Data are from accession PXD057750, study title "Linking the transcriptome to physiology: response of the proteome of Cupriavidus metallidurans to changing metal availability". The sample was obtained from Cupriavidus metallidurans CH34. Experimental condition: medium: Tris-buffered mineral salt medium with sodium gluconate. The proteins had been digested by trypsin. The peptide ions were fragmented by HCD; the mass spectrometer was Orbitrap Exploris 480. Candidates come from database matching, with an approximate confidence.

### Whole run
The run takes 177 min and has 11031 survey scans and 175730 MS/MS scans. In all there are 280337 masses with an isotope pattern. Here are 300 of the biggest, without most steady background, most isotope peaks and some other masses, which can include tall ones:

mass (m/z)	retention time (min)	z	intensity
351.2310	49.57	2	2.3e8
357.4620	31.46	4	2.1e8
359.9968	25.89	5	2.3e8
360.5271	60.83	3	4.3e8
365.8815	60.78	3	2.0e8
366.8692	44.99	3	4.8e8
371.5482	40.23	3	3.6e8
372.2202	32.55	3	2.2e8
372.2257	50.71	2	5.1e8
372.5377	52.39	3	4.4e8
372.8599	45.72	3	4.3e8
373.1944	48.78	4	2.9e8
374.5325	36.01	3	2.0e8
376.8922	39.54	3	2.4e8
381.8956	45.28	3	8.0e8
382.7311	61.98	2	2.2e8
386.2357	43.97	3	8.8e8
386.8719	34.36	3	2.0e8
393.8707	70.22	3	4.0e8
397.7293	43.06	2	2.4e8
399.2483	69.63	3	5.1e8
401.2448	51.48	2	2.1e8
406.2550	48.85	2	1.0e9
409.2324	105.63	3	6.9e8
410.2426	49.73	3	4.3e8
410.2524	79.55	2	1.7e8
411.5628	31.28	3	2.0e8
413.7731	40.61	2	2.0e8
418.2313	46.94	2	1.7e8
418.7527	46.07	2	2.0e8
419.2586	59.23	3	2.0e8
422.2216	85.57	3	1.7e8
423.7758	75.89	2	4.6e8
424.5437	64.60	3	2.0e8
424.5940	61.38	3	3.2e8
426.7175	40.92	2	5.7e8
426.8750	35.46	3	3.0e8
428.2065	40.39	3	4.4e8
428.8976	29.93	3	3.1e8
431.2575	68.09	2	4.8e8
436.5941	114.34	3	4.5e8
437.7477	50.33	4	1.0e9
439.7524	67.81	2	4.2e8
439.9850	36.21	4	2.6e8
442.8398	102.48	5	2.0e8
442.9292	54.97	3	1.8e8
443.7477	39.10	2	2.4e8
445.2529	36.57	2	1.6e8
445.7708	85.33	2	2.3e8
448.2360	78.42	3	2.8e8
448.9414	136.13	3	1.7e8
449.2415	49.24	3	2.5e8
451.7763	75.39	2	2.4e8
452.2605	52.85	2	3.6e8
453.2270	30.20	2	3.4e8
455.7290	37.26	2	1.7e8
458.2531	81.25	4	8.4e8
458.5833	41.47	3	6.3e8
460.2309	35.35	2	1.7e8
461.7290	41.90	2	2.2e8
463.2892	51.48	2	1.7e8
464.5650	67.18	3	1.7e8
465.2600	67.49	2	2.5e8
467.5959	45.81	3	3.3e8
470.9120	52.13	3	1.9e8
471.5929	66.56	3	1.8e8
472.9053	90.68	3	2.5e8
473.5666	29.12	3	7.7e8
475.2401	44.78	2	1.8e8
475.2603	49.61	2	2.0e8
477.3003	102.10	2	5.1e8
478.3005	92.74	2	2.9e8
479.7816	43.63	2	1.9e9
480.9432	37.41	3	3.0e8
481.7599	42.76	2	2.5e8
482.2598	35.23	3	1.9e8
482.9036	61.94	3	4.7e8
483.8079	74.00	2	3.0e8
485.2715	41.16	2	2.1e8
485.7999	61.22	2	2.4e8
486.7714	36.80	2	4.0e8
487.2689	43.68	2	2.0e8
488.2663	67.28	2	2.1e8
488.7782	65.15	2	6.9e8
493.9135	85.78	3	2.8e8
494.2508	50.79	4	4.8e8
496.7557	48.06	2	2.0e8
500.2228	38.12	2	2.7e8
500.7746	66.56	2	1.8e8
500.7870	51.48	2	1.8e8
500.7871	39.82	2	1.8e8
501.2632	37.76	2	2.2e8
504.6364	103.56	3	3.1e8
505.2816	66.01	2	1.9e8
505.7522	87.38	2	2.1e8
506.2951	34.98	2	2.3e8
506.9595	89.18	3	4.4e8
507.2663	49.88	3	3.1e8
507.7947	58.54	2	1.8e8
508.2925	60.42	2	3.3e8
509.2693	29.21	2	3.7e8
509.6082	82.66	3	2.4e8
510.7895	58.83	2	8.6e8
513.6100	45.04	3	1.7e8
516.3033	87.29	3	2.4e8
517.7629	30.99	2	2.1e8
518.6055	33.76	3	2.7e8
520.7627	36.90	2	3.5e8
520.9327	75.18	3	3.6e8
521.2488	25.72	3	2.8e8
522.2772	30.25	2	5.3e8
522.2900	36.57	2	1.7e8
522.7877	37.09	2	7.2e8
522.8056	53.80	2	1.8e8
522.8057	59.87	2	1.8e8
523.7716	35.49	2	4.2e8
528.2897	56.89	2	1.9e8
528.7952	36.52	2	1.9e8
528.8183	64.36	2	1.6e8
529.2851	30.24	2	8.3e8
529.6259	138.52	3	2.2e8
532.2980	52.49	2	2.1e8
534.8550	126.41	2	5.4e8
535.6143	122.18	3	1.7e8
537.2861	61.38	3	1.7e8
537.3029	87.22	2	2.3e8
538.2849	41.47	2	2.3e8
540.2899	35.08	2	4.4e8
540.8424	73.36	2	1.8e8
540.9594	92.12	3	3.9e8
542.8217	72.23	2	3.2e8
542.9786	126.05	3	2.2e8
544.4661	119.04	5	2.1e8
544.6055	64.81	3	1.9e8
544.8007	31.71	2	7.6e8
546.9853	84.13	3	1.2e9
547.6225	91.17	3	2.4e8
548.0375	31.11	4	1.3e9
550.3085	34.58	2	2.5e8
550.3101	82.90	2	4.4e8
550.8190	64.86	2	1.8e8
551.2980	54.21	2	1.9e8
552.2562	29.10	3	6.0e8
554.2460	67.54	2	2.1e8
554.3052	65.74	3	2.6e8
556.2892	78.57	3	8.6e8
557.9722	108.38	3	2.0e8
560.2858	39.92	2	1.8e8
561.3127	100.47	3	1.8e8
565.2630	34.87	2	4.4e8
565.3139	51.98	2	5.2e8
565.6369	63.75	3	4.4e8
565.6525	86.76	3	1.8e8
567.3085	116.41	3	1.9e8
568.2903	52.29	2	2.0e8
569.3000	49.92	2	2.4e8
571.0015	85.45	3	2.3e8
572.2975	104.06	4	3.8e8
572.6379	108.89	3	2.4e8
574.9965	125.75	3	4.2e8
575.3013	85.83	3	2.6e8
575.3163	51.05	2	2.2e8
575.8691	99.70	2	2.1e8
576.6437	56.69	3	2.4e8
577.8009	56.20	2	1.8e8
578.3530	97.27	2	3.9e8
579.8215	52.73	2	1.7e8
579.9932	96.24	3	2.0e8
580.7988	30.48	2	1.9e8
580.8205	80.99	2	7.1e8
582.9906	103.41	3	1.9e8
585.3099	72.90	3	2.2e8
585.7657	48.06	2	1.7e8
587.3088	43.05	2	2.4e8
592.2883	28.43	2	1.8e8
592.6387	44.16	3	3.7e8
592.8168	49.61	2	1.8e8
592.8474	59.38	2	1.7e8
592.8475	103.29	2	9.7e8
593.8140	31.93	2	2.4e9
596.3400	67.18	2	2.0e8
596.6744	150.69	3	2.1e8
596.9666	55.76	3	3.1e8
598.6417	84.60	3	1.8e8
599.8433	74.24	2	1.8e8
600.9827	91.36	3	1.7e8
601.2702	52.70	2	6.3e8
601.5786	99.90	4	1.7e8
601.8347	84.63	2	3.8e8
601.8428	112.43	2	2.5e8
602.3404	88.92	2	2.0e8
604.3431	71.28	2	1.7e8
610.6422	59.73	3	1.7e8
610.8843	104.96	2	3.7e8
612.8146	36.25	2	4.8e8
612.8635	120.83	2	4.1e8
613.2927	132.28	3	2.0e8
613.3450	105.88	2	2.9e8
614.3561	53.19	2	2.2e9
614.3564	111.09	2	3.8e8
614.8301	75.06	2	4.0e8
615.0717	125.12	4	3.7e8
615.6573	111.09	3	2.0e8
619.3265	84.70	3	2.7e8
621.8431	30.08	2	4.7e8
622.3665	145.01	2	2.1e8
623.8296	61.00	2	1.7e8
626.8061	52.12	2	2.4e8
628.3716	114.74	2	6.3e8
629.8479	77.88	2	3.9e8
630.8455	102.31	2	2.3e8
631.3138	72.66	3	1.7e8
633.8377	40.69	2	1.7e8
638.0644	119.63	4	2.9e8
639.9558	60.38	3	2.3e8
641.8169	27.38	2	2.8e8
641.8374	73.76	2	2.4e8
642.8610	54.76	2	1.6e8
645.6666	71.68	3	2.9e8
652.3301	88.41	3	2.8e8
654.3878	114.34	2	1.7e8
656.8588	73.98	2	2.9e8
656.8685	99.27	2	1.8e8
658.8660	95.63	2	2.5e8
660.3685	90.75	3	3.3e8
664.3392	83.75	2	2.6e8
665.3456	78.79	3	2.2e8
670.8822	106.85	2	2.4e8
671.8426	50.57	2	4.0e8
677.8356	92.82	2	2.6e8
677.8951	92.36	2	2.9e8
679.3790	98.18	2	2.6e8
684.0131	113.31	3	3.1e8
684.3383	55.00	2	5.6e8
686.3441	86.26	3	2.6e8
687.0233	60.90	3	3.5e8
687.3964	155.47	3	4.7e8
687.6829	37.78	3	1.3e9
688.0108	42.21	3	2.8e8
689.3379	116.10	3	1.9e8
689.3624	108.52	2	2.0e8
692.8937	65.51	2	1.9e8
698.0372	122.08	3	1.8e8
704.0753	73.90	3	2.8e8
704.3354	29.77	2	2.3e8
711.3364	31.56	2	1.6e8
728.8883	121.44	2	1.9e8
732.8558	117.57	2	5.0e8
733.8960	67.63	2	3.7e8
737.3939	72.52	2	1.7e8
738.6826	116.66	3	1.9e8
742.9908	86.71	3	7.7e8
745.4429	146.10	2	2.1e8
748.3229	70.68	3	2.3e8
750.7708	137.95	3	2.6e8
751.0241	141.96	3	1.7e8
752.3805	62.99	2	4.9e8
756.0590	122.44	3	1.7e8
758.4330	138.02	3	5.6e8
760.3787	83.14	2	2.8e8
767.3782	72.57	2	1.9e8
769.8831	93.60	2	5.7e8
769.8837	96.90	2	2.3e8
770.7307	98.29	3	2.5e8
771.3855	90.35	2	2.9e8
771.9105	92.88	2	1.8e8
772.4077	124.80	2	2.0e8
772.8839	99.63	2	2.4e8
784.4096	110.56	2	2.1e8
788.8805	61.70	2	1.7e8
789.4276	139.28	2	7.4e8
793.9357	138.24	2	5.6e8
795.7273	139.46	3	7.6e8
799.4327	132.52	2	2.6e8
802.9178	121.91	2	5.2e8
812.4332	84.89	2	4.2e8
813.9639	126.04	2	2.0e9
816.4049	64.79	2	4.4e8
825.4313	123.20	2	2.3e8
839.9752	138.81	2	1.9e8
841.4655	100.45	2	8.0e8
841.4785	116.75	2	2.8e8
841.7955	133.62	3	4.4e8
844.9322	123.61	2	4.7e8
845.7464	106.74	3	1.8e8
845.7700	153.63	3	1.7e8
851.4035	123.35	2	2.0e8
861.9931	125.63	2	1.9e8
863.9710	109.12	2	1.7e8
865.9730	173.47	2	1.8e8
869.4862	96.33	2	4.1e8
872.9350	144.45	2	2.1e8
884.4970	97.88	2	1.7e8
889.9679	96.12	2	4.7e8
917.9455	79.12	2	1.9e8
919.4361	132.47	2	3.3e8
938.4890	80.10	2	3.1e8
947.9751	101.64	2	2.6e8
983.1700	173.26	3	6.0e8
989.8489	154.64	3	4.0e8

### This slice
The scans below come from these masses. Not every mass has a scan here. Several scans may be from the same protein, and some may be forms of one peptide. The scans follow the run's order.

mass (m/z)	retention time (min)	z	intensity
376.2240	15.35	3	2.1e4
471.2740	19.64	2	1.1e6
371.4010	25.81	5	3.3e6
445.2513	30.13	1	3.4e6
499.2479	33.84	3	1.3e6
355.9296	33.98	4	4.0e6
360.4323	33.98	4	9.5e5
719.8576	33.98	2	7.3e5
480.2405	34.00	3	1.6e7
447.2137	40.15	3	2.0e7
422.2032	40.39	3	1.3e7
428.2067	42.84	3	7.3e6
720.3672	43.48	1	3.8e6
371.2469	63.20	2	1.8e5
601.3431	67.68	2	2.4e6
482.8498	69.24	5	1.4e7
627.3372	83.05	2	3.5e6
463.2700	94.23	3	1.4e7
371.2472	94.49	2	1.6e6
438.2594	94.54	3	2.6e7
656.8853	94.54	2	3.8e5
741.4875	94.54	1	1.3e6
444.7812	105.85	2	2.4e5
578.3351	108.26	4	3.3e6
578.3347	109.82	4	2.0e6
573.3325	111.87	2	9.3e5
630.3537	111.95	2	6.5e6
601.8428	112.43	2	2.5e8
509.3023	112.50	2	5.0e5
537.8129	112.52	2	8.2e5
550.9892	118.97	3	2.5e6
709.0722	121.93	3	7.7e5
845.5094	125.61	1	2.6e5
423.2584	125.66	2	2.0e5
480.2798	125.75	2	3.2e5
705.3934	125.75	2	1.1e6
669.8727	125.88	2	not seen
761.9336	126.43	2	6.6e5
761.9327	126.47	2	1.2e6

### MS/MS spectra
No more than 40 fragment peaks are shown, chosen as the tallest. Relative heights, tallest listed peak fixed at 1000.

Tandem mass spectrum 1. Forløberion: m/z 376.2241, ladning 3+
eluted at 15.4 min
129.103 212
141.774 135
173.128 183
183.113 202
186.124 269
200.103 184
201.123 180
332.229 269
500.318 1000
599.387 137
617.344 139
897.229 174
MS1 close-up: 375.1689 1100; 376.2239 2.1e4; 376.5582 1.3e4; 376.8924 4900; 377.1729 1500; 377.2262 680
Rank 1: VTAQQVPAK[+57.0215]K [doubtful]
Marked peaks:
y2: 332.229
y4: 500.318
y5: 599.387
b2: 201.123
y1-H2O: 129.103
b2-H2O: 183.113
a2: 173.128
int(AQ): 200.103

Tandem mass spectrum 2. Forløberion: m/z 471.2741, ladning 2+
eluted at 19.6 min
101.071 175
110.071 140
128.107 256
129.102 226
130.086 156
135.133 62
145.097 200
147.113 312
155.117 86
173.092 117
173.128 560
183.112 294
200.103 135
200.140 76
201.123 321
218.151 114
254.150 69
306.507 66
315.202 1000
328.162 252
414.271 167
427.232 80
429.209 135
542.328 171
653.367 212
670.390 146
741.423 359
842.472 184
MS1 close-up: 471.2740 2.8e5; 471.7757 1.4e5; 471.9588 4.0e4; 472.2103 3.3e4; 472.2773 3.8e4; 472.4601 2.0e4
Rank 1: VTAQQVPAK [confident]
Marked peaks:
y1: 147.113
y2: 218.151
y3: 315.202
y4: 414.271
y5: 542.328
y6: 670.390
y7: 741.423
y8: 842.472
b2: 201.123
y1-H2O: 129.102
y1-NH3: 130.086
y2-H2O: 200.140
y6-NH3: 653.367
b2-H2O: 183.112
b3-H2O: 254.150
a2: 173.128
int(TA-CO): 145.097
int(TA): 173.092
int(AQ): 200.103
int(AQQ): 328.162
int(AQQV): 427.232
int(TAQQ): 429.209
imm(Q): 101.071

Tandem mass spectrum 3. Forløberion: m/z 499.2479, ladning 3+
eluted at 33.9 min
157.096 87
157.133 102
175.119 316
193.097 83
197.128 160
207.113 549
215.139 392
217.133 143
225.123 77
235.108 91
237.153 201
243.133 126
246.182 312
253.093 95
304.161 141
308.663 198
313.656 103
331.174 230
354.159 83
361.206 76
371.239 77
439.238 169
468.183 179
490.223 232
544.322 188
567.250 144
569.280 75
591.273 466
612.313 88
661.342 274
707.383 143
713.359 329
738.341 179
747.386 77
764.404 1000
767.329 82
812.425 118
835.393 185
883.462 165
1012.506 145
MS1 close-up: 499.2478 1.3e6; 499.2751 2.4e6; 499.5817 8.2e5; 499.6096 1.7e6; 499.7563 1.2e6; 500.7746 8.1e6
Rank 1: RFGK[+57.0215]DPFTGEER [tentative]; or [+57.0215]-RFGKDPFTGEER [doubtful]
Marked peaks under the best match:
y1: 175.119
y2: 304.161
y4: 490.223
y5: 591.273
y6: 738.341
y7: 835.393
b5: 661.342
b5²⁺: 331.174

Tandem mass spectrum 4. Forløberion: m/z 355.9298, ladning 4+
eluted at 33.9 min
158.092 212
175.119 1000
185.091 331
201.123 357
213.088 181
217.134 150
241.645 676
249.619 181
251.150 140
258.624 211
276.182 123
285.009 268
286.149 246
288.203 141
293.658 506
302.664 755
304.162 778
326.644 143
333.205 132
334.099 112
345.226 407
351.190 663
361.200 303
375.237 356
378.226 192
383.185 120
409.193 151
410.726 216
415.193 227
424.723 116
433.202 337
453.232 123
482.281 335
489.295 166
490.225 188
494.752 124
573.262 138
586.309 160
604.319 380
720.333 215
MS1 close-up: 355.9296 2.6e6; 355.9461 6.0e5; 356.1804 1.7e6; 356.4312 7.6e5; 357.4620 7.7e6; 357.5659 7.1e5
Rank 1: no confident match

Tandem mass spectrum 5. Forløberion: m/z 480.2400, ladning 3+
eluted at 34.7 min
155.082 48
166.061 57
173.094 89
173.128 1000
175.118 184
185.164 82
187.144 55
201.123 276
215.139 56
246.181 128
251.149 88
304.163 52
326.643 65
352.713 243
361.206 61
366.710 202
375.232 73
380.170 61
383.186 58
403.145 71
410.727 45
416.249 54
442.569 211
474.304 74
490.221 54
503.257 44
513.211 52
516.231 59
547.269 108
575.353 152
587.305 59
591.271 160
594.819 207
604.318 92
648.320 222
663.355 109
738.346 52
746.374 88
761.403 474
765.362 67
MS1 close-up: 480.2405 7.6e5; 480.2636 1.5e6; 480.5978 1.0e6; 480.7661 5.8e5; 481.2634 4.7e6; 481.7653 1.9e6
Rank 1: RFGKDPFTGEER [fairly confident]
Marked peaks:
y1: 175.118
y2: 304.163
y4: 490.221
y5: 591.271
y6: 738.346
b5: 604.318
b5-NH3: 587.305
Probably mixed in: LHNRDEVTVSLR (3+, m/z 480.26): b2 251.149, y3 375.232, y4 474.304, y5 575.353, b6 765.362

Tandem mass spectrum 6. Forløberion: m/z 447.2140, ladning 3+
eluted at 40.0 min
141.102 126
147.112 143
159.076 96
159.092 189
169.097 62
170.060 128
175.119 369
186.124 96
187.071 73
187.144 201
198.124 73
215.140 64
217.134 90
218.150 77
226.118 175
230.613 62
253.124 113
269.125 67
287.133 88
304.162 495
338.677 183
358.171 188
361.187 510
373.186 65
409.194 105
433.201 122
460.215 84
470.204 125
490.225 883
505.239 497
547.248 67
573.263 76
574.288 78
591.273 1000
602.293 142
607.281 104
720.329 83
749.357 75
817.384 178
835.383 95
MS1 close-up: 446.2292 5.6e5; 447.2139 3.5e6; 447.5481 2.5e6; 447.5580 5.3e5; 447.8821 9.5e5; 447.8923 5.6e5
Rank 1: [+57.0215]-FGKDPFTGEER [tentative]; or FGK[+57.0215]DPFTGEER [doubtful]
Marked peaks under the best match:
y1: 175.119
y2: 304.162
y3: 433.201
y4: 490.225
y5: 591.273
b4: 505.239
b4²⁺: 253.124
b5: 602.293
b6: 749.357
y2-NH3: 287.133
y5-H2O: 573.263
y6-H2O: 720.329
y7-H2O: 817.384
y7-H2O²⁺: 409.194
b3-NH3: 373.186
int(TG): 159.076
int(GK): 186.124
int(GE): 187.071

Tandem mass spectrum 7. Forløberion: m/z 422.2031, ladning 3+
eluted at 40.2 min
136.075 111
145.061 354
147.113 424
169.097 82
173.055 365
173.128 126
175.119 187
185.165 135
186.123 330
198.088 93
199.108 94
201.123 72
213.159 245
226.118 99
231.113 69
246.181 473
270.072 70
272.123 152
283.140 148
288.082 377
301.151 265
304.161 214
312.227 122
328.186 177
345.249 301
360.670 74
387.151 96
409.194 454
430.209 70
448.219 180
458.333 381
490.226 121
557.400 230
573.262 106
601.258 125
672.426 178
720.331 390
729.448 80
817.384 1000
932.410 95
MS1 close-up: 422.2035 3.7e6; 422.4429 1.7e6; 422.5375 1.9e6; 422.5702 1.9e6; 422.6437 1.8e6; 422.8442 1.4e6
Against scan 5, the neutral mass is about 174.11 Da lighter. Shared peaks include scan 5's y1, y2 and y4.
Rank 1: FGKDPFT[-18.0106]GEER [fairly confident]
Marked peaks:
y1: 175.119
y2: 304.161
y4: 490.226
y5: 573.262
y6: 720.331
y6²⁺: 360.670
y7: 817.384
y7²⁺: 409.194
y8: 932.410
b4: 448.219
b4-H2O: 430.209
int(GKD): 301.151

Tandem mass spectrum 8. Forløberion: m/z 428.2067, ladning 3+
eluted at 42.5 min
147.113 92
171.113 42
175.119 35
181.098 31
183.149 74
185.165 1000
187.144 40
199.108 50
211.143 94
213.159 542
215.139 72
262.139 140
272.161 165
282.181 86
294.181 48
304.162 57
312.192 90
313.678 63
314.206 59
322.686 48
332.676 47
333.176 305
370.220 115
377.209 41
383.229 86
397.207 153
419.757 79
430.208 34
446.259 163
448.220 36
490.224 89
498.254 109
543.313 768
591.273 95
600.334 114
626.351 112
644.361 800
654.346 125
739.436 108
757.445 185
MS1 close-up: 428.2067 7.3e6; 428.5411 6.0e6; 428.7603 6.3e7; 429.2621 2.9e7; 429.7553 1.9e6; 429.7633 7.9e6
Against scan 7, the neutral mass is about 18.01 Da heavier. Shared peaks include that scan's b4, y1, y2 and y4. Shifted by that mass: scan 7's y5 to 591.273.
Rank 1: FGKDPFTGEER [fairly confident]
Marked peaks:
y1: 175.119
y2: 304.162
y4: 490.224
y5: 591.273
b4: 448.220
b4-H2O: 430.208
Probably mixed in: VLTPLADK (2+, m/z 428.76): y1 147.113, b2 213.159, y2 262.139, b3 314.206, y3 333.176, y4 446.259, y5 543.313, y6 644.361, y7 757.445

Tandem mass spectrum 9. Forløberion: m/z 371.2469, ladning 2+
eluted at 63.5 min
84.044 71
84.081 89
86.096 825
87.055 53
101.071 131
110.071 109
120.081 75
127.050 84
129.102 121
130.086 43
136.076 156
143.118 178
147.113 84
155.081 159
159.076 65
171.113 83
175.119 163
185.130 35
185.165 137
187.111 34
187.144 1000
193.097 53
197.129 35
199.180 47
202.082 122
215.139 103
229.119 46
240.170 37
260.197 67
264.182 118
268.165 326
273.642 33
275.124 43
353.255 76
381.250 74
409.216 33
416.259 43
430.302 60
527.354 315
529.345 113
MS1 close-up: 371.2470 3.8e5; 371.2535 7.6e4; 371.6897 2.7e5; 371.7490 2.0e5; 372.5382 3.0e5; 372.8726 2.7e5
Rank 1: TLPGLLK [fairly confident]
Marked peaks:
y1: 147.113
y2: 260.197
y4: 430.302
y5: 527.354
y5²⁺: 264.182
b2: 215.139
y1-H2O: 129.102
y1-NH3: 130.086
b2-H2O: 197.129
a2: 187.144
int(GL-CO): 143.118
int(PG): 155.081
int(GL): 171.113
int(LPG): 268.165
int(LPGL): 381.250
imm(K-NH3): 84.081
imm(L/I): 86.096

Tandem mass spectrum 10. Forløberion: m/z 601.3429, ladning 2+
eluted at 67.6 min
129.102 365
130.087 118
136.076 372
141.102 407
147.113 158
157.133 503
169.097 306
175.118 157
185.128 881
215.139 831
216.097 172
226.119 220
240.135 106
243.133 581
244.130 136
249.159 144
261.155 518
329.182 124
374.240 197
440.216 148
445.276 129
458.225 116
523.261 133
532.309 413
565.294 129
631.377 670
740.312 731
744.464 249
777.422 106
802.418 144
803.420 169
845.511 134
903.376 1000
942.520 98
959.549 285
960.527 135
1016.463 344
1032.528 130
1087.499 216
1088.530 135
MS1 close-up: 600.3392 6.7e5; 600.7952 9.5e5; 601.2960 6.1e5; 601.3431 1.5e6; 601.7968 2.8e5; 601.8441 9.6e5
Rank 1: LENTIVSALNK [confident]
Marked peaks:
y1: 147.113
y2: 261.155
y3: 374.240
y4: 445.276
y5: 532.309
y6: 631.377
y7: 744.464
y8: 845.511
y9: 959.549
b2: 243.133
b4: 458.225
y1-H2O: 129.102
y1-NH3: 130.087
y2-NH3: 244.130
y9-NH3: 942.520
b4-H2O: 440.216
a2: 215.139
a3: 329.182
int(AL-CO): 157.133
int(AL): 185.128
int(NT): 216.097

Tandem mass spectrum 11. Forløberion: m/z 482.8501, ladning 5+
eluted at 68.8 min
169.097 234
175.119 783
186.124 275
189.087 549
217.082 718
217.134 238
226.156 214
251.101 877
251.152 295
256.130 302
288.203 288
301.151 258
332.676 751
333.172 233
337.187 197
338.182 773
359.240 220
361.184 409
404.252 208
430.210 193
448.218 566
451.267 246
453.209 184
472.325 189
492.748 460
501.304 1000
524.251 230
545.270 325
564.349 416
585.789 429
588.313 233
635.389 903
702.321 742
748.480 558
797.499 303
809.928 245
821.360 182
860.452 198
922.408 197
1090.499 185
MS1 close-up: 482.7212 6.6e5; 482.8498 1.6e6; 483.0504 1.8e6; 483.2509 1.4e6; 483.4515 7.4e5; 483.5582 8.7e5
Rank 1: FGKDPFTGEERW[+15.9949]FPAKPASVK [doubtful]
Marked peaks:
y4: 404.252
y5: 501.304
y5²⁺: 251.152
y8: 797.499
b4: 448.218
b5: 545.270
b4-H2O: 430.210
b10-H2O: 1090.499

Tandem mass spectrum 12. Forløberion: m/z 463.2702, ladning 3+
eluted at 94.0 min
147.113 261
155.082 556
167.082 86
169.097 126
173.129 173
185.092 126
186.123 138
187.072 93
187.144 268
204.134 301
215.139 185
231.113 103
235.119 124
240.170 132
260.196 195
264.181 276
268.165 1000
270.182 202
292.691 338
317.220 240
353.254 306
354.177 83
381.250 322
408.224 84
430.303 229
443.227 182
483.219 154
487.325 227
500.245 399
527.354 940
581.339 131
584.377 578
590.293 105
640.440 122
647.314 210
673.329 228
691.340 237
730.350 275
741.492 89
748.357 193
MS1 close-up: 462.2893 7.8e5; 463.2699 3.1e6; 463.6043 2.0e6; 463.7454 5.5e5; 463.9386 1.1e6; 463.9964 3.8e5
Rank 1: K[+57.0215]GAGEFTLPGLLK [tentative]; or [+57.0215]-KGAGEFTLPGLLK [doubtful]
Marked peaks under the best match:
y1: 147.113
y2: 260.196
y3²⁺: 187.144
y4: 430.303
y5: 527.354
y5²⁺: 264.181
y6: 640.440
y7: 741.492
b5: 500.245
b6: 647.314
b7: 748.357
b4-NH3: 354.177
b5-NH3: 483.219
b7-H2O: 730.350
int(LPG): 268.165
int(LPGL): 381.250

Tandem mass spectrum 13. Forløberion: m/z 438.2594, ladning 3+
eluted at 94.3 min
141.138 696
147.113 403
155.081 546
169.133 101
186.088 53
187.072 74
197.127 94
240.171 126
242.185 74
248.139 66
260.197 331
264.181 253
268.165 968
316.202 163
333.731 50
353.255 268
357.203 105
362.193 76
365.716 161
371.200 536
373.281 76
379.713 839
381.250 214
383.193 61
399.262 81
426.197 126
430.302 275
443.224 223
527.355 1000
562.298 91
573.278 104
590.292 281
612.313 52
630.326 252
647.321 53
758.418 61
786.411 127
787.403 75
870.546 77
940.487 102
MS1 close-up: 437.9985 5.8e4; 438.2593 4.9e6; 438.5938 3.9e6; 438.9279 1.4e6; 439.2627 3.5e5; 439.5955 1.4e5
Relative to scan 9, this peptide measures about 571.28 Da heavier. Shared peaks include scan 9's y1, y2, y4, y5 and y5²⁺. Moved by the same mass: that scan's b2 to 786.411 (b8 here).
Rank 1: KGAGEFT[-18.0106]LPGLLK [fairly confident]
Marked peaks:
y1: 147.113
y2: 260.197
y3: 373.281
y4: 430.302
y5: 527.355
y5²⁺: 264.181
y8: 870.546
b5: 443.224
b6: 590.292
b8: 786.411
b10: 940.487
y2-H2O: 242.185
b5-NH3: 426.197
a6: 562.298
a8: 758.418
int(GAG): 186.088
int(LPG): 268.165
int(LPGL): 381.250

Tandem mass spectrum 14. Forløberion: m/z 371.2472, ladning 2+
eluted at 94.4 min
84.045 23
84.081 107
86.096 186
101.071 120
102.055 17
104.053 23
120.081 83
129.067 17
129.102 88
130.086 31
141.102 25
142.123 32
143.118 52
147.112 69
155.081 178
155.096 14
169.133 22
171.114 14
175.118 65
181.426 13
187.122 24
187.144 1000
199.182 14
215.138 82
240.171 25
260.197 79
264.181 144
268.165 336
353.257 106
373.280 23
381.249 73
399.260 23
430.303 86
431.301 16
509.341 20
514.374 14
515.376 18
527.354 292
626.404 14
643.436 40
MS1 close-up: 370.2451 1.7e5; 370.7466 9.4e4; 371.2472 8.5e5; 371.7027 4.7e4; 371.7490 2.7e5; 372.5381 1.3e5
The same precursor as scan 9, but 31 min later. Recurring here: that scan's b2, y1, y2, y4, y5 and y5²⁺.
Rank 1: TLPGLLK [confident]
Marked peaks:
y1: 147.112
y2: 260.197
y3: 373.280
y4: 430.303
y5: 527.354
y5²⁺: 264.181
b2: 215.138
y1-H2O: 129.102
y1-NH3: 130.086
a2: 187.144
int(GL-CO): 143.118
int(PG): 155.081
int(GL): 171.114
int(LPG): 268.165
int(LPGL): 381.249
imm(K-NH3): 84.081
imm(L/I): 86.096

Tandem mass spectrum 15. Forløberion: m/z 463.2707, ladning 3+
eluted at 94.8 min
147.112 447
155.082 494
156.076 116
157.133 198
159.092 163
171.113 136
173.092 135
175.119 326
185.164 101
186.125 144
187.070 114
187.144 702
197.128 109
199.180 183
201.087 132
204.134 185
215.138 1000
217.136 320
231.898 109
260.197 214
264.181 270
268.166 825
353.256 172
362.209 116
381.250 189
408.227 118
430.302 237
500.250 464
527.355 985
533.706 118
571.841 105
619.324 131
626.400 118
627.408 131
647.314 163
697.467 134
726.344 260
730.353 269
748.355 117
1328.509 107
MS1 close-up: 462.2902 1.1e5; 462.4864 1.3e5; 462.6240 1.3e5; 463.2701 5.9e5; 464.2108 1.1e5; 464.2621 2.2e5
Against scan 13, this peptide measures about 75.03 Da heavier. The peaks in common include scan 13's y1, y2, y4, y5 and y5²⁺.
Rank 1: K[+57.0215]GAGEFTLPGLLK [leaning]; or [+57.0215]-KGAGEFTLPGLLK [doubtful]
Marked peaks under the best match:
y1: 147.112
y2: 260.197
y3²⁺: 187.144
y4: 430.302
y5: 527.355
y5²⁺: 264.181
b5: 500.250
b6: 647.314
b7: 748.355
b7-H2O: 730.353
a6: 619.324
int(LPG): 268.166
int(FTL): 362.209
int(LPGL): 381.250

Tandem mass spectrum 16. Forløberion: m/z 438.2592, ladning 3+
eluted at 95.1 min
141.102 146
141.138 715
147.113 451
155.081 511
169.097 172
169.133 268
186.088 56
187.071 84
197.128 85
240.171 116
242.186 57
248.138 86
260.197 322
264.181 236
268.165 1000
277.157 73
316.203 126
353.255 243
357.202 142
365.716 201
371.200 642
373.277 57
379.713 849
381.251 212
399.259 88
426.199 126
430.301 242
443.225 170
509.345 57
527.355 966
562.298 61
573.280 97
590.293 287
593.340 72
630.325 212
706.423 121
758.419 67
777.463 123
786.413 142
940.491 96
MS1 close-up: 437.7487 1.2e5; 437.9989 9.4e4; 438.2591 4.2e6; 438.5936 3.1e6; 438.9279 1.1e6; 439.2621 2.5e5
Same precursor as scan 13. The peaks in common include scan 13's b8, b10, y1, y2, y3, y4, y5 and y5²⁺.
Rank 1: KGAGEFT[-18.0106]LPGLLK [fairly confident]
Marked peaks:
y1: 147.113
y2: 260.197
y3: 373.277
y4: 430.301
y5: 527.355
y5²⁺: 264.181
b5: 443.225
b6: 590.293
b8: 786.413
b10: 940.491
y2-H2O: 242.186
b2-NH3: 169.097
b5-NH3: 426.199
a6: 562.298
a8: 758.419
int(GAG): 186.088
int(LPG): 268.165
int(LPGL): 381.251

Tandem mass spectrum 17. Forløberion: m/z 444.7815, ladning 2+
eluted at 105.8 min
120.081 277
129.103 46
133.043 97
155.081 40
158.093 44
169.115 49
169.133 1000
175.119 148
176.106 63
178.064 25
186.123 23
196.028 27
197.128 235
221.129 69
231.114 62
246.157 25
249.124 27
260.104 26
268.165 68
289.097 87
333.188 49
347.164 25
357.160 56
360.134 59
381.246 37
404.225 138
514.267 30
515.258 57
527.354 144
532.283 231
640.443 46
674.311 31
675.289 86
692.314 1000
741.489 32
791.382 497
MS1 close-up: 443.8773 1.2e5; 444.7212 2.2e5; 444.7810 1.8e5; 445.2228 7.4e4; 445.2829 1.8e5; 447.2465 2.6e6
Rank 1: FTLPGLLK [leaning]
Marked peaks:
y5: 527.354
y6: 640.443
y7: 741.489
b2: 249.124
y1-H2O: 129.103
b2-H2O: 231.114
a2: 221.129
imm(F): 120.081

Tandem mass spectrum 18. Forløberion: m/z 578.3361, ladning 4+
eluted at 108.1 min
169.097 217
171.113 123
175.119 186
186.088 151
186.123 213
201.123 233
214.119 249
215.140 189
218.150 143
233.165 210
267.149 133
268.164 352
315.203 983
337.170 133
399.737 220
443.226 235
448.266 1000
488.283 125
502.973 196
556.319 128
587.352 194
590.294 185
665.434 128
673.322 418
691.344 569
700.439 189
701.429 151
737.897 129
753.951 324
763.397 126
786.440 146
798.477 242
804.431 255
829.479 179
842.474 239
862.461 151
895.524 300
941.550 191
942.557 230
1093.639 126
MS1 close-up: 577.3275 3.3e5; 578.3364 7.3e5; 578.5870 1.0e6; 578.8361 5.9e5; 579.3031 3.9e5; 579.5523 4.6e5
Rank 1: KGAGEFTLPGLLK[+57.0215]VTAQQVPAK [doubtful]
Marked peaks:
y2: 218.150
y3: 315.203
y8: 842.474
y9: 941.550
y14²⁺: 753.951
y14³⁺: 502.973
b2: 186.123
b5: 443.226
b6: 590.294
b7: 691.344
b8: 804.431
y2-NH3: 201.123
b2-NH3: 169.097
b7-H2O: 673.322
b7-H2O²⁺: 337.170
int(GL): 171.113
int(GAG): 186.088
int(TL): 215.140
int(LPG): 268.164
int(PGLLK[+57.0215]V): 665.434

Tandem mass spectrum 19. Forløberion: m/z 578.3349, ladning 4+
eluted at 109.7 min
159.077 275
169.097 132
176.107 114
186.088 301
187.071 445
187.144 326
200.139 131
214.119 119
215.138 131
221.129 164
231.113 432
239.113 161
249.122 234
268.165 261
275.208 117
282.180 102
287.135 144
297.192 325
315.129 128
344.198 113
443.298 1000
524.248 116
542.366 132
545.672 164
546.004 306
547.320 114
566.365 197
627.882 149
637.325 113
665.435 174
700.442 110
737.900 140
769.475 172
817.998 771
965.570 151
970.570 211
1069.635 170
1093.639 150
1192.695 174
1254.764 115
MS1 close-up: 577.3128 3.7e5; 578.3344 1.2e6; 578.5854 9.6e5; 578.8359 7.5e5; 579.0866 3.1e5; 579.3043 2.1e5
Rank 1: GAGEFTLPGLLK[+57.0215]VTAQQVPAKK [tentative]
Marked peaks:
y2: 275.208
y4: 443.298
y5: 542.366
y9: 970.570
y10: 1069.635
y11: 1254.764
y11²⁺: 627.882
y14²⁺: 769.475
y15²⁺: 817.998
y15³⁺: 545.672
b3: 186.088
b4: 315.129
a4: 287.135
int(LPG): 268.165
int(PAK): 297.192
int(PGLLK[+57.0215]): 566.365
int(PGLLK[+57.0215]V): 665.435
y15³⁺ 13C: 546.004

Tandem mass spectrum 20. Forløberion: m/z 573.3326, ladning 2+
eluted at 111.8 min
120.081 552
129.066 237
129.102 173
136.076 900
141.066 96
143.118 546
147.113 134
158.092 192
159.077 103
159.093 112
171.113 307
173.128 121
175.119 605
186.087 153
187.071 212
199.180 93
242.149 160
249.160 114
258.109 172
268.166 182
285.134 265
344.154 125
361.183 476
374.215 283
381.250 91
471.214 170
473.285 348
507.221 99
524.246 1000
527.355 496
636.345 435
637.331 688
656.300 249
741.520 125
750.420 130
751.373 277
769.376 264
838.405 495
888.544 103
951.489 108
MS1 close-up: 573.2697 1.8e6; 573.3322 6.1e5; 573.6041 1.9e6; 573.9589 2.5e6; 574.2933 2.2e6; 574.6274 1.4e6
Rank 1: AGEFTLPGLLK [leaning]
Marked peaks:
y1: 147.113
y5: 527.355
b2: 129.066
b3: 258.109
y1-H2O: 129.102
imm(F): 120.081

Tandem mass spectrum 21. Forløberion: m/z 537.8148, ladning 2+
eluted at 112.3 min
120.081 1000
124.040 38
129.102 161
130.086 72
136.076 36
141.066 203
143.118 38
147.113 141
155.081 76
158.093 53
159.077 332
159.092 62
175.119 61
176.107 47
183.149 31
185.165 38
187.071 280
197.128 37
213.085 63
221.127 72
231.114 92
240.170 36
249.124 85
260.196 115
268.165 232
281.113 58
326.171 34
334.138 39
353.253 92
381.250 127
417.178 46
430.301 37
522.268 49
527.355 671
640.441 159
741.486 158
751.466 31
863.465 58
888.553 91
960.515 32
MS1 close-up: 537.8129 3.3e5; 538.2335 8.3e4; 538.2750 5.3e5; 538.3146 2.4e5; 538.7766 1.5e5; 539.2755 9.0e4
Compared with scan 14, this peptide measures about 333.14 Da heavier. Recurring here: that scan's y1, y2, y4 and y5.
Rank 1: GEFTLPGLLK [confident]
Marked peaks:
y1: 147.113
y2: 260.196
y4: 430.301
y5: 527.355
y6: 640.441
y7: 741.486
y8: 888.553
b2: 187.071
b3: 334.138
y1-H2O: 129.102
y1-NH3: 130.086
b4-H2O: 417.178
a2: 159.077
int(PG): 155.081
int(FT-CO): 221.127
int(FT-H2O): 231.114
int(FT): 249.124
int(LPG): 268.165
int(LPGL): 381.250
imm(F): 120.081

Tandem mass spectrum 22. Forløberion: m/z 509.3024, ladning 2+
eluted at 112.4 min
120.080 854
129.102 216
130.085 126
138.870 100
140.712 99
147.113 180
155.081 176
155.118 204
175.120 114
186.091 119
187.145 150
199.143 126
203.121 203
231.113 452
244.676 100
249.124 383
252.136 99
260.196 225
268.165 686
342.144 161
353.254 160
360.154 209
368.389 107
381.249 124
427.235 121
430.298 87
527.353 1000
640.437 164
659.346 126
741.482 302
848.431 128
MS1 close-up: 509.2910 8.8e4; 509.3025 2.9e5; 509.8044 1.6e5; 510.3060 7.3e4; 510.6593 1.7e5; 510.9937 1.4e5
Compared with scan 21, the neutral mass is about 57.02 Da lighter. The two peak together, so the shorter may have broken off the longer in the ion source. Recurring here: scan 21's y1, y2, y4, y5, y6 and y7.
Rank 1: EFTLPGLLK [confident]
Marked peaks:
y1: 147.113
y2: 260.196
y4: 430.298
y5: 527.353
y6: 640.437
y7: 741.482
y1-H2O: 129.102
y1-NH3: 130.085
b3-H2O: 360.154
a2: 249.124
int(PG): 155.081
int(LPG): 268.165
int(LPGL): 381.249
imm(F): 120.080

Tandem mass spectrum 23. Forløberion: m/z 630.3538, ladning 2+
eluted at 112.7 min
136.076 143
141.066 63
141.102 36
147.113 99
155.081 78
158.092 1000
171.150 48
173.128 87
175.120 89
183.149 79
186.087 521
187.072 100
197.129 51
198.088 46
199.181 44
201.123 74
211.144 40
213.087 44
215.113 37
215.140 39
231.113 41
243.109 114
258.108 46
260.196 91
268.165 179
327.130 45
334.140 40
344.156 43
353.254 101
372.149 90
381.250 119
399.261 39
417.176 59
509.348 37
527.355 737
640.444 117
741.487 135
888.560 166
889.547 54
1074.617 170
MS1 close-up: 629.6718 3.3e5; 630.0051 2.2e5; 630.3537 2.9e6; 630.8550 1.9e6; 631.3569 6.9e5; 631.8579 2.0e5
Relative to scan 21, the neutral mass is about 185.08 Da heavier. Shared peaks include that scan's y1, y2, y5, y6, y7 and y8. Moved by the same mass: scan 21's b2 to 372.149 (b4 here).
Rank 1: [+57.0215]-GAGEFTLPGLLK [leaning]
Marked peaks:
y1: 147.113
y2: 260.196
y5: 527.355
y6: 640.444
y7: 741.487
y8: 888.560
y10: 1074.617
b2: 186.087
b3: 243.109
b4: 372.149
a2: 158.092
a3: 215.113
a4: 344.156
int(PG): 155.081
int(LP-CO): 183.149
int(GE): 187.072
int(TL-H2O): 197.129
int(LP): 211.144
int(TL): 215.140
int(AGE): 258.108
int(LPG): 268.165
int(GEF): 334.140
int(LPGL): 381.250

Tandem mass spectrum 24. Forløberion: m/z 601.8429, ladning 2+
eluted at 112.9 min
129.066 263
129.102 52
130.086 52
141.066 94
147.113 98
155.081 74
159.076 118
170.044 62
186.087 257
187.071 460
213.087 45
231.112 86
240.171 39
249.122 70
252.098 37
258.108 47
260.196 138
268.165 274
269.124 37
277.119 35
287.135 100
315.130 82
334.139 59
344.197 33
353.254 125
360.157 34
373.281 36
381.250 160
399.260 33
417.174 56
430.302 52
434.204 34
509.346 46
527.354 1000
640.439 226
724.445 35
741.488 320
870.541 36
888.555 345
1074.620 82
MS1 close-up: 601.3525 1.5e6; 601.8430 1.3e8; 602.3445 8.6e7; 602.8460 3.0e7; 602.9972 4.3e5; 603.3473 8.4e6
Compared with scan 21, this peptide measures about 128.06 Da heavier. Shared peaks include that scan's y1, y2, y4, y5, y6, y7 and y8. Moved by the same mass: that scan's b2 to 315.130 (b4 here).
Rank 1: GAGEFTLPGLLK [confident]
Marked peaks:
y1: 147.113
y2: 260.196
y3: 373.281
y4: 430.302
y5: 527.354
y6: 640.439
y7: 741.488
y8: 888.555
y10: 1074.620
b2: 129.066
b3: 186.087
b4: 315.130
y1-H2O: 129.102
y1-NH3: 130.086
y8-H2O: 870.541
a4: 287.135
int(PG): 155.081
int(GE-CO): 159.076
int(GE): 187.071
int(FT-H2O): 231.112
int(FT): 249.122
int(AGE): 258.108
int(LPG): 268.165
int(EF): 277.119
int(GEF): 334.139
int(LPGL): 381.250

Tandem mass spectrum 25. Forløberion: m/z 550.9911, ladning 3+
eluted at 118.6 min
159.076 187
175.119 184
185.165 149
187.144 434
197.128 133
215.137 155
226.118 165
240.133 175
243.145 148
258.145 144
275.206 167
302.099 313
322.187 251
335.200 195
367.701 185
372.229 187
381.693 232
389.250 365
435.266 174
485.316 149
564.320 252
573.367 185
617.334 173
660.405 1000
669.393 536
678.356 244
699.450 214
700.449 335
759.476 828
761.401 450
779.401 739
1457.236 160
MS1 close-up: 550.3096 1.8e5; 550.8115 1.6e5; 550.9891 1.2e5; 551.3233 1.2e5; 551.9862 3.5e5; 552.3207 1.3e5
Rank 1: LAHLENTIVSALNKK [confident]
Marked peaks:
y2: 275.206
y3: 389.250
y5: 573.367
y6: 660.405
y7: 759.476
b3: 322.187
b4: 435.266
b5: 564.320
b6: 678.356
b7: 779.401
y3-NH3: 372.229
y4-NH3: 485.316
b7-H2O: 761.401
b7-NH3²⁺: 381.693
int(SA): 159.076
int(TI-CO): 187.144
int(TI-H2O): 197.128
int(TI): 215.137
int(VSA-H2O): 240.133
int(NK): 243.145
int(VSA): 258.145

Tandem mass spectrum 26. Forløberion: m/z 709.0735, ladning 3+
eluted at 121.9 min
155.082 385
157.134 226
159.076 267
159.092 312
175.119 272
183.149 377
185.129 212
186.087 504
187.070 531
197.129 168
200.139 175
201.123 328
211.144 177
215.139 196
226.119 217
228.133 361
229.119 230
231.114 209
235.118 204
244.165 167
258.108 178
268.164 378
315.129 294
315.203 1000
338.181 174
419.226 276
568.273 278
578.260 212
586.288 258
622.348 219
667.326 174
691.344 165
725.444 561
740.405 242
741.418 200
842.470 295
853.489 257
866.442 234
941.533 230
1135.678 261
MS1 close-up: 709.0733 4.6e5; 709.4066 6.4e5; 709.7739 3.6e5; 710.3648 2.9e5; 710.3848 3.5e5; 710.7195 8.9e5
Compared with scan 2, this peptide measures about 1183.67 Da heavier. Shared peaks include scan 2's y3, y7 and y8.
Rank 1: GAGEFTLPGLLKVTAQQVPAK [fairly confident]
Marked peaks:
y3: 315.203
y7: 741.418
y8: 842.470
y9: 941.533
y14²⁺: 725.444
b3: 186.087
b4: 315.129
y2-H2O: 200.139
y2-NH3: 201.123
int(AGE): 258.108
int(LPG): 268.164

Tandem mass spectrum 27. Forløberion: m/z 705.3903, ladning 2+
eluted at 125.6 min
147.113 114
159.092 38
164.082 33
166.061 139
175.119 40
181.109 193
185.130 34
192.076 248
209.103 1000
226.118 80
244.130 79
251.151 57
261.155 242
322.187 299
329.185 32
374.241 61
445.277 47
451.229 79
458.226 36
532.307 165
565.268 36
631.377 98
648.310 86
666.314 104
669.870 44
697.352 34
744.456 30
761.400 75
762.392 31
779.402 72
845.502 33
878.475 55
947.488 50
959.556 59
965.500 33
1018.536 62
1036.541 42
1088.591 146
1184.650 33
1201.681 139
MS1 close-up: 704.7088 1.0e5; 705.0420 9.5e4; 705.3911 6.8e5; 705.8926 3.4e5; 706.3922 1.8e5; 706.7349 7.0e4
Against scan 10, this peptide measures about 208.09 Da heavier. Shared peaks include that scan's y2, y3, y4, y5, y6, y7, y8 and y9. Shifted by that mass: scan 10's b2 to 451.229 (b4 here), b4 to 666.314 (b6 here).
Rank 1: AHLENTIVSALNK [confident]
Marked peaks:
y1: 147.113
y2: 261.155
y3: 374.241
y4: 445.277
y5: 532.307
y6: 631.377
y7: 744.456
y8: 845.502
y9: 959.556
y10: 1088.591
y11: 1201.681
y12²⁺: 669.870
b2: 209.103
b3: 322.187
b4: 451.229
b5: 565.268
b6: 666.314
b7: 779.402
b8: 878.475
b9: 965.500
b10: 1036.541
y2-NH3: 244.130
y11-NH3: 1184.650
b6-H2O: 648.310
b7-H2O: 761.400
b9-H2O: 947.488
b10-H2O: 1018.536
a2: 181.109
int(AL): 185.130
int(HL): 251.151
int(LENT): 458.226

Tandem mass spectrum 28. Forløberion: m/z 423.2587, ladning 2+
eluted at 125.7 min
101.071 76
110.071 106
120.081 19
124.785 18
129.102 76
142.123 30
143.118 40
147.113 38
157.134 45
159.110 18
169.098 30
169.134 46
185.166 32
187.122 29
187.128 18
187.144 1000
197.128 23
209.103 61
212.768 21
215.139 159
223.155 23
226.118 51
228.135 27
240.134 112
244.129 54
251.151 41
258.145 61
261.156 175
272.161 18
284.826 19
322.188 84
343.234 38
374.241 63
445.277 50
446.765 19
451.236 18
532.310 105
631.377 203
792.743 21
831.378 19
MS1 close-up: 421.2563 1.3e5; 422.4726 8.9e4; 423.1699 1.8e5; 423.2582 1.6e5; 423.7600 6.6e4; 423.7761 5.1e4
Against scan 10, the neutral mass is about 356.17 Da lighter. Shared peaks include scan 10's y1, y2, y3, y4, y5 and y6.
Rank 1: TIVSALNK [confident]
Marked peaks:
y1: 147.113
y2: 261.156
y3: 374.241
y4: 445.277
y5: 532.310
y6: 631.377
b2: 215.139
y1-H2O: 129.102
y2-NH3: 244.129
y5-NH3²⁺: 258.145
b2-H2O: 197.128
a2: 187.144
int(LN): 228.135
int(SAL): 272.161

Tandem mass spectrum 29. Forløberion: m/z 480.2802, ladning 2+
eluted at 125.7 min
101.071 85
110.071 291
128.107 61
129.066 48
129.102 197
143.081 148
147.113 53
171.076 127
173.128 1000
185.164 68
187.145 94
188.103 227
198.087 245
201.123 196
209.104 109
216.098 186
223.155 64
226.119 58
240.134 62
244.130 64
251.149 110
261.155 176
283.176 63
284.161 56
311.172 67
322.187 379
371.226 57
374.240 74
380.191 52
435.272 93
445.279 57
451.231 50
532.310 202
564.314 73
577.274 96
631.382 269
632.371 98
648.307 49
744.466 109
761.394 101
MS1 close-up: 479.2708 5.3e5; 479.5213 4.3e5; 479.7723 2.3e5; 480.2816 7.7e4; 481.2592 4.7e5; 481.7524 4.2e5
Relative to scan 28, the neutral mass is about 114.04 Da heavier. The peaks in common include that scan's y1, y2, y3, y4, y5 and y6.
Rank 1: NTIVSALNK [confident]
Marked peaks:
y1: 147.113
y2: 261.155
y3: 374.240
y4: 445.279
y5: 532.310
y6: 631.382
y7: 744.466
b2: 216.098
y1-H2O: 129.102
y2-NH3: 244.130
b2-H2O: 198.087
b3-H2O: 311.172
a2: 188.103

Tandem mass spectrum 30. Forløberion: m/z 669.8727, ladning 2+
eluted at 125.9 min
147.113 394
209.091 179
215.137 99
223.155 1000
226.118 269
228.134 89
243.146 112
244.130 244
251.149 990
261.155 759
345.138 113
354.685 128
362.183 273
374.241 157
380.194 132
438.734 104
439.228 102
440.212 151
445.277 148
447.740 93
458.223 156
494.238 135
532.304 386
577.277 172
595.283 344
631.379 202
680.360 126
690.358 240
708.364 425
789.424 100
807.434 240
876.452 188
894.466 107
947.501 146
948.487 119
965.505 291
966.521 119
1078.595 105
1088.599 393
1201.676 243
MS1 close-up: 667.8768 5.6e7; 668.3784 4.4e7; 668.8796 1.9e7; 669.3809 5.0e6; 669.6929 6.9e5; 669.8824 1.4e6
Against scan 27, this peptide measures about 71.04 Da lighter. The peaks in common include that scan's y1, y2, y3, y4, y5, y6, y10 and y11. Moved by the same mass: that scan's b3 to 251.149 (b2 here), b4 to 380.194 (b3 here), b5 to 494.238 (b4 here), b6 to 595.283 (b5 here), b7 to 708.364 (b6 here).
Rank 1: HLENTIVSALNK [confident]
Marked peaks:
y1: 147.113
y2: 261.155
y3: 374.241
y4: 445.277
y5: 532.304
y6: 631.379
y10: 1088.599
y11: 1201.676
b2: 251.149
b3: 380.194
b4: 494.238
b5: 595.283
b6: 708.364
b6²⁺: 354.685
b7: 807.434
b8: 894.466
b8²⁺: 447.740
b9: 965.505
b10: 1078.595
y2-H2O: 243.146
y2-NH3: 244.130
b3-H2O: 362.183
b5-H2O: 577.277
b6-H2O: 690.358
b7-H2O: 789.424
b8-H2O: 876.452
b8-H2O²⁺: 438.734
b8-NH3²⁺: 439.228
b9-H2O: 947.501
b9-NH3: 948.487
a2: 223.155
int(TI): 215.137
int(LN): 228.134
int(ENT): 345.138
int(LENT): 458.223

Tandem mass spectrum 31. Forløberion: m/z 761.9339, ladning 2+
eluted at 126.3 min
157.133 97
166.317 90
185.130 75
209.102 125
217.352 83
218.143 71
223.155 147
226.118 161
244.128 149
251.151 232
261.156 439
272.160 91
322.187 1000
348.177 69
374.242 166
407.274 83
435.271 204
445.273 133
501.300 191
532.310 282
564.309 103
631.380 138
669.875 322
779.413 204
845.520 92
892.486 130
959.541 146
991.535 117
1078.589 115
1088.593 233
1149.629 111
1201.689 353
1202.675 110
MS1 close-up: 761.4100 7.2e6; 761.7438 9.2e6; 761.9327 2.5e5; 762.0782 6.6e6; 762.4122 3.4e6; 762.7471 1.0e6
Compared with scan 27, the neutral mass is about 113.09 Da heavier. Recurring here: that scan's y4, y5, y6, y8, y9, y10, y11 and y12²⁺. Moved by the same mass: that scan's b2 to 322.187 (b3 here), b3 to 435.271 (b4 here), b4 to 564.309 (b5 here), b6 to 779.413 (b7 here), b7 to 892.486 (b8 here).
Rank 1: LAHLENTIVSALNK [confident]
Marked peaks:
y2: 261.156
y3: 374.242
y4: 445.273
y5: 532.310
y6: 631.380
y8: 845.520
y9: 959.541
y10: 1088.593
y11: 1201.689
y12²⁺: 669.875
b2: 185.130
b3: 322.187
b4: 435.271
b5: 564.309
b7: 779.413
b8: 892.486
b10: 1078.589
b11: 1149.629
y2-NH3: 244.128
a2: 157.133
a4: 407.274
int(AH): 209.102
int(HL-CO): 223.155
int(HL): 251.151
int(SAL): 272.160

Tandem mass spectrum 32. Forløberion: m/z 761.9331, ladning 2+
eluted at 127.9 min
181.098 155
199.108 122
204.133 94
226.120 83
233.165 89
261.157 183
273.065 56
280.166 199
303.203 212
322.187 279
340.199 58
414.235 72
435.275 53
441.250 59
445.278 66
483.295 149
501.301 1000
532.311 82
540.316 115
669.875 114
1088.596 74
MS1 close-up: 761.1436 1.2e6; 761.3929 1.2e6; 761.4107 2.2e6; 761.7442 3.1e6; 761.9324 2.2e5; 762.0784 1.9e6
The same precursor as scan 31, but 2 min later. Recurring here: scan 31's b3, b4, y2, y4, y5, y10 and y12²⁺.
Rank 1: LAHLENTIVSALNK [fairly confident]
Marked peaks:
y2: 261.157
y4: 445.278
y5: 532.311
y10: 1088.596
y12²⁺: 669.875
b3: 322.187
b4: 435.275

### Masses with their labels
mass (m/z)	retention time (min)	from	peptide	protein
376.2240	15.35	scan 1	VTAQQVPAK[+57.0215]K (only a guess)	Histone-like DNA-binding protein (Q1LE22), if the peptide is right
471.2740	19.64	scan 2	VTAQQVPAK	Histone-like DNA-binding protein (Q1LE22)
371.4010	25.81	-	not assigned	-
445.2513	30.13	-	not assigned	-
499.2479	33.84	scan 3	RFGK[+57.0215]DPFTGEER (uncertain)	Histone-like DNA-binding protein (Q1LE22), if the peptide is right
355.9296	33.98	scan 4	not assigned	-
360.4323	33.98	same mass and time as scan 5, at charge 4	RFGKDPFTGEER	Histone-like DNA-binding protein (Q1LE22)
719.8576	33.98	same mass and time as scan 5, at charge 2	RFGKDPFTGEER	Histone-like DNA-binding protein (Q1LE22)
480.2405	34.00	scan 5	RFGKDPFTGEER	Histone-like DNA-binding protein (Q1LE22)
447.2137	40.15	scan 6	[+57.0215]-FGKDPFTGEER (only a guess)	Histone-like DNA-binding protein (Q1LE22), if the peptide is right
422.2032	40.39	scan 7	FGKDPFT[-18.0106]GEER	Histone-like DNA-binding protein (Q1LE22)
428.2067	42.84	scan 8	FGKDPFTGEER	Histone-like DNA-binding protein (Q1LE22)
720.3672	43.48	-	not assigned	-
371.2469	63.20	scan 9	TLPGLLK	Histone-like DNA-binding protein (Q1LE22)
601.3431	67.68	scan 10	LENTIVSALNK	Histone-like DNA-binding protein (Q1LE22)
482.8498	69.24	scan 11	FGKDPFTGEERW[+15.9949]FPAKPASVK (only a guess)	Histone-like DNA-binding protein (Q1LE22), if the peptide is right
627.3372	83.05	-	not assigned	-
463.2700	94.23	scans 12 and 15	K[+57.0215]GAGEFTLPGLLK (uncertain)	Histone-like DNA-binding protein (Q1LE22), if the peptide is right
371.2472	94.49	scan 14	TLPGLLK	Histone-like DNA-binding protein (Q1LE22)
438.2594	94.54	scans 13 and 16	KGAGEFT[-18.0106]LPGLLK	Histone-like DNA-binding protein (Q1LE22)
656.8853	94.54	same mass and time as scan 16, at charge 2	KGAGEFT[-18.0106]LPGLLK	Histone-like DNA-binding protein (Q1LE22)
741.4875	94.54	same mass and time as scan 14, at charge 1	TLPGLLK	Histone-like DNA-binding protein (Q1LE22)
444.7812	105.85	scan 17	FTLPGLLK (uncertain)	Histone-like DNA-binding protein (Q1LE22), if the peptide is right
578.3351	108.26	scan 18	KGAGEFTLPGLLK[+57.0215]VTAQQVPAK (only a guess)	Histone-like DNA-binding protein (Q1LE22), if the peptide is right
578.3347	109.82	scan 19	GAGEFTLPGLLK[+57.0215]VTAQQVPAKK (only a guess)	Histone-like DNA-binding protein (Q1LE22), if the peptide is right
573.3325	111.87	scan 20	AGEFTLPGLLK (uncertain)	Histone-like DNA-binding protein (Q1LE22), if the peptide is right
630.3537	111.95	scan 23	[+57.0215]-GAGEFTLPGLLK (uncertain)	Histone-like DNA-binding protein (Q1LE22), if the peptide is right
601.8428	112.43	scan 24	GAGEFTLPGLLK	Histone-like DNA-binding protein (Q1LE22)
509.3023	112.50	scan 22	EFTLPGLLK	Histone-like DNA-binding protein (Q1LE22)
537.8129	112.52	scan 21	GEFTLPGLLK	Histone-like DNA-binding protein (Q1LE22)
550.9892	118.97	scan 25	LAHLENTIVSALNKK	Histone-like DNA-binding protein (Q1LE22)
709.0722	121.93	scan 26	GAGEFTLPGLLKVTAQQVPAK	Histone-like DNA-binding protein (Q1LE22)
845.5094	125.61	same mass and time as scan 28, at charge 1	TIVSALNK	Histone-like DNA-binding protein (Q1LE22)
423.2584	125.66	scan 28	TIVSALNK	Histone-like DNA-binding protein (Q1LE22)
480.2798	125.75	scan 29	NTIVSALNK	Histone-like DNA-binding protein (Q1LE22)
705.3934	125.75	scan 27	AHLENTIVSALNK	Histone-like DNA-binding protein (Q1LE22)
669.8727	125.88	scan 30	HLENTIVSALNK	Histone-like DNA-binding protein (Q1LE22)
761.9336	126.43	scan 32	LAHLENTIVSALNK	Histone-like DNA-binding protein (Q1LE22)
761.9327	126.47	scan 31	LAHLENTIVSALNK	Histone-like DNA-binding protein (Q1LE22)

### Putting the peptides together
- Scans 2, 5, 7, 8, 9, 10, 13, 14, 16, 21, 22, 24, 25, 26, 27, 28, 29, 30, 31 and 32: 16 peptides of Histone-like DNA-binding protein (Rmet_4742, Q1LE22). These scans cover residues 157-192 and 195-206 of its 230 residues. Scans 1, 3, 6, 11, 12, 15, 17, 18, 19, 20 and 23 may belong here too.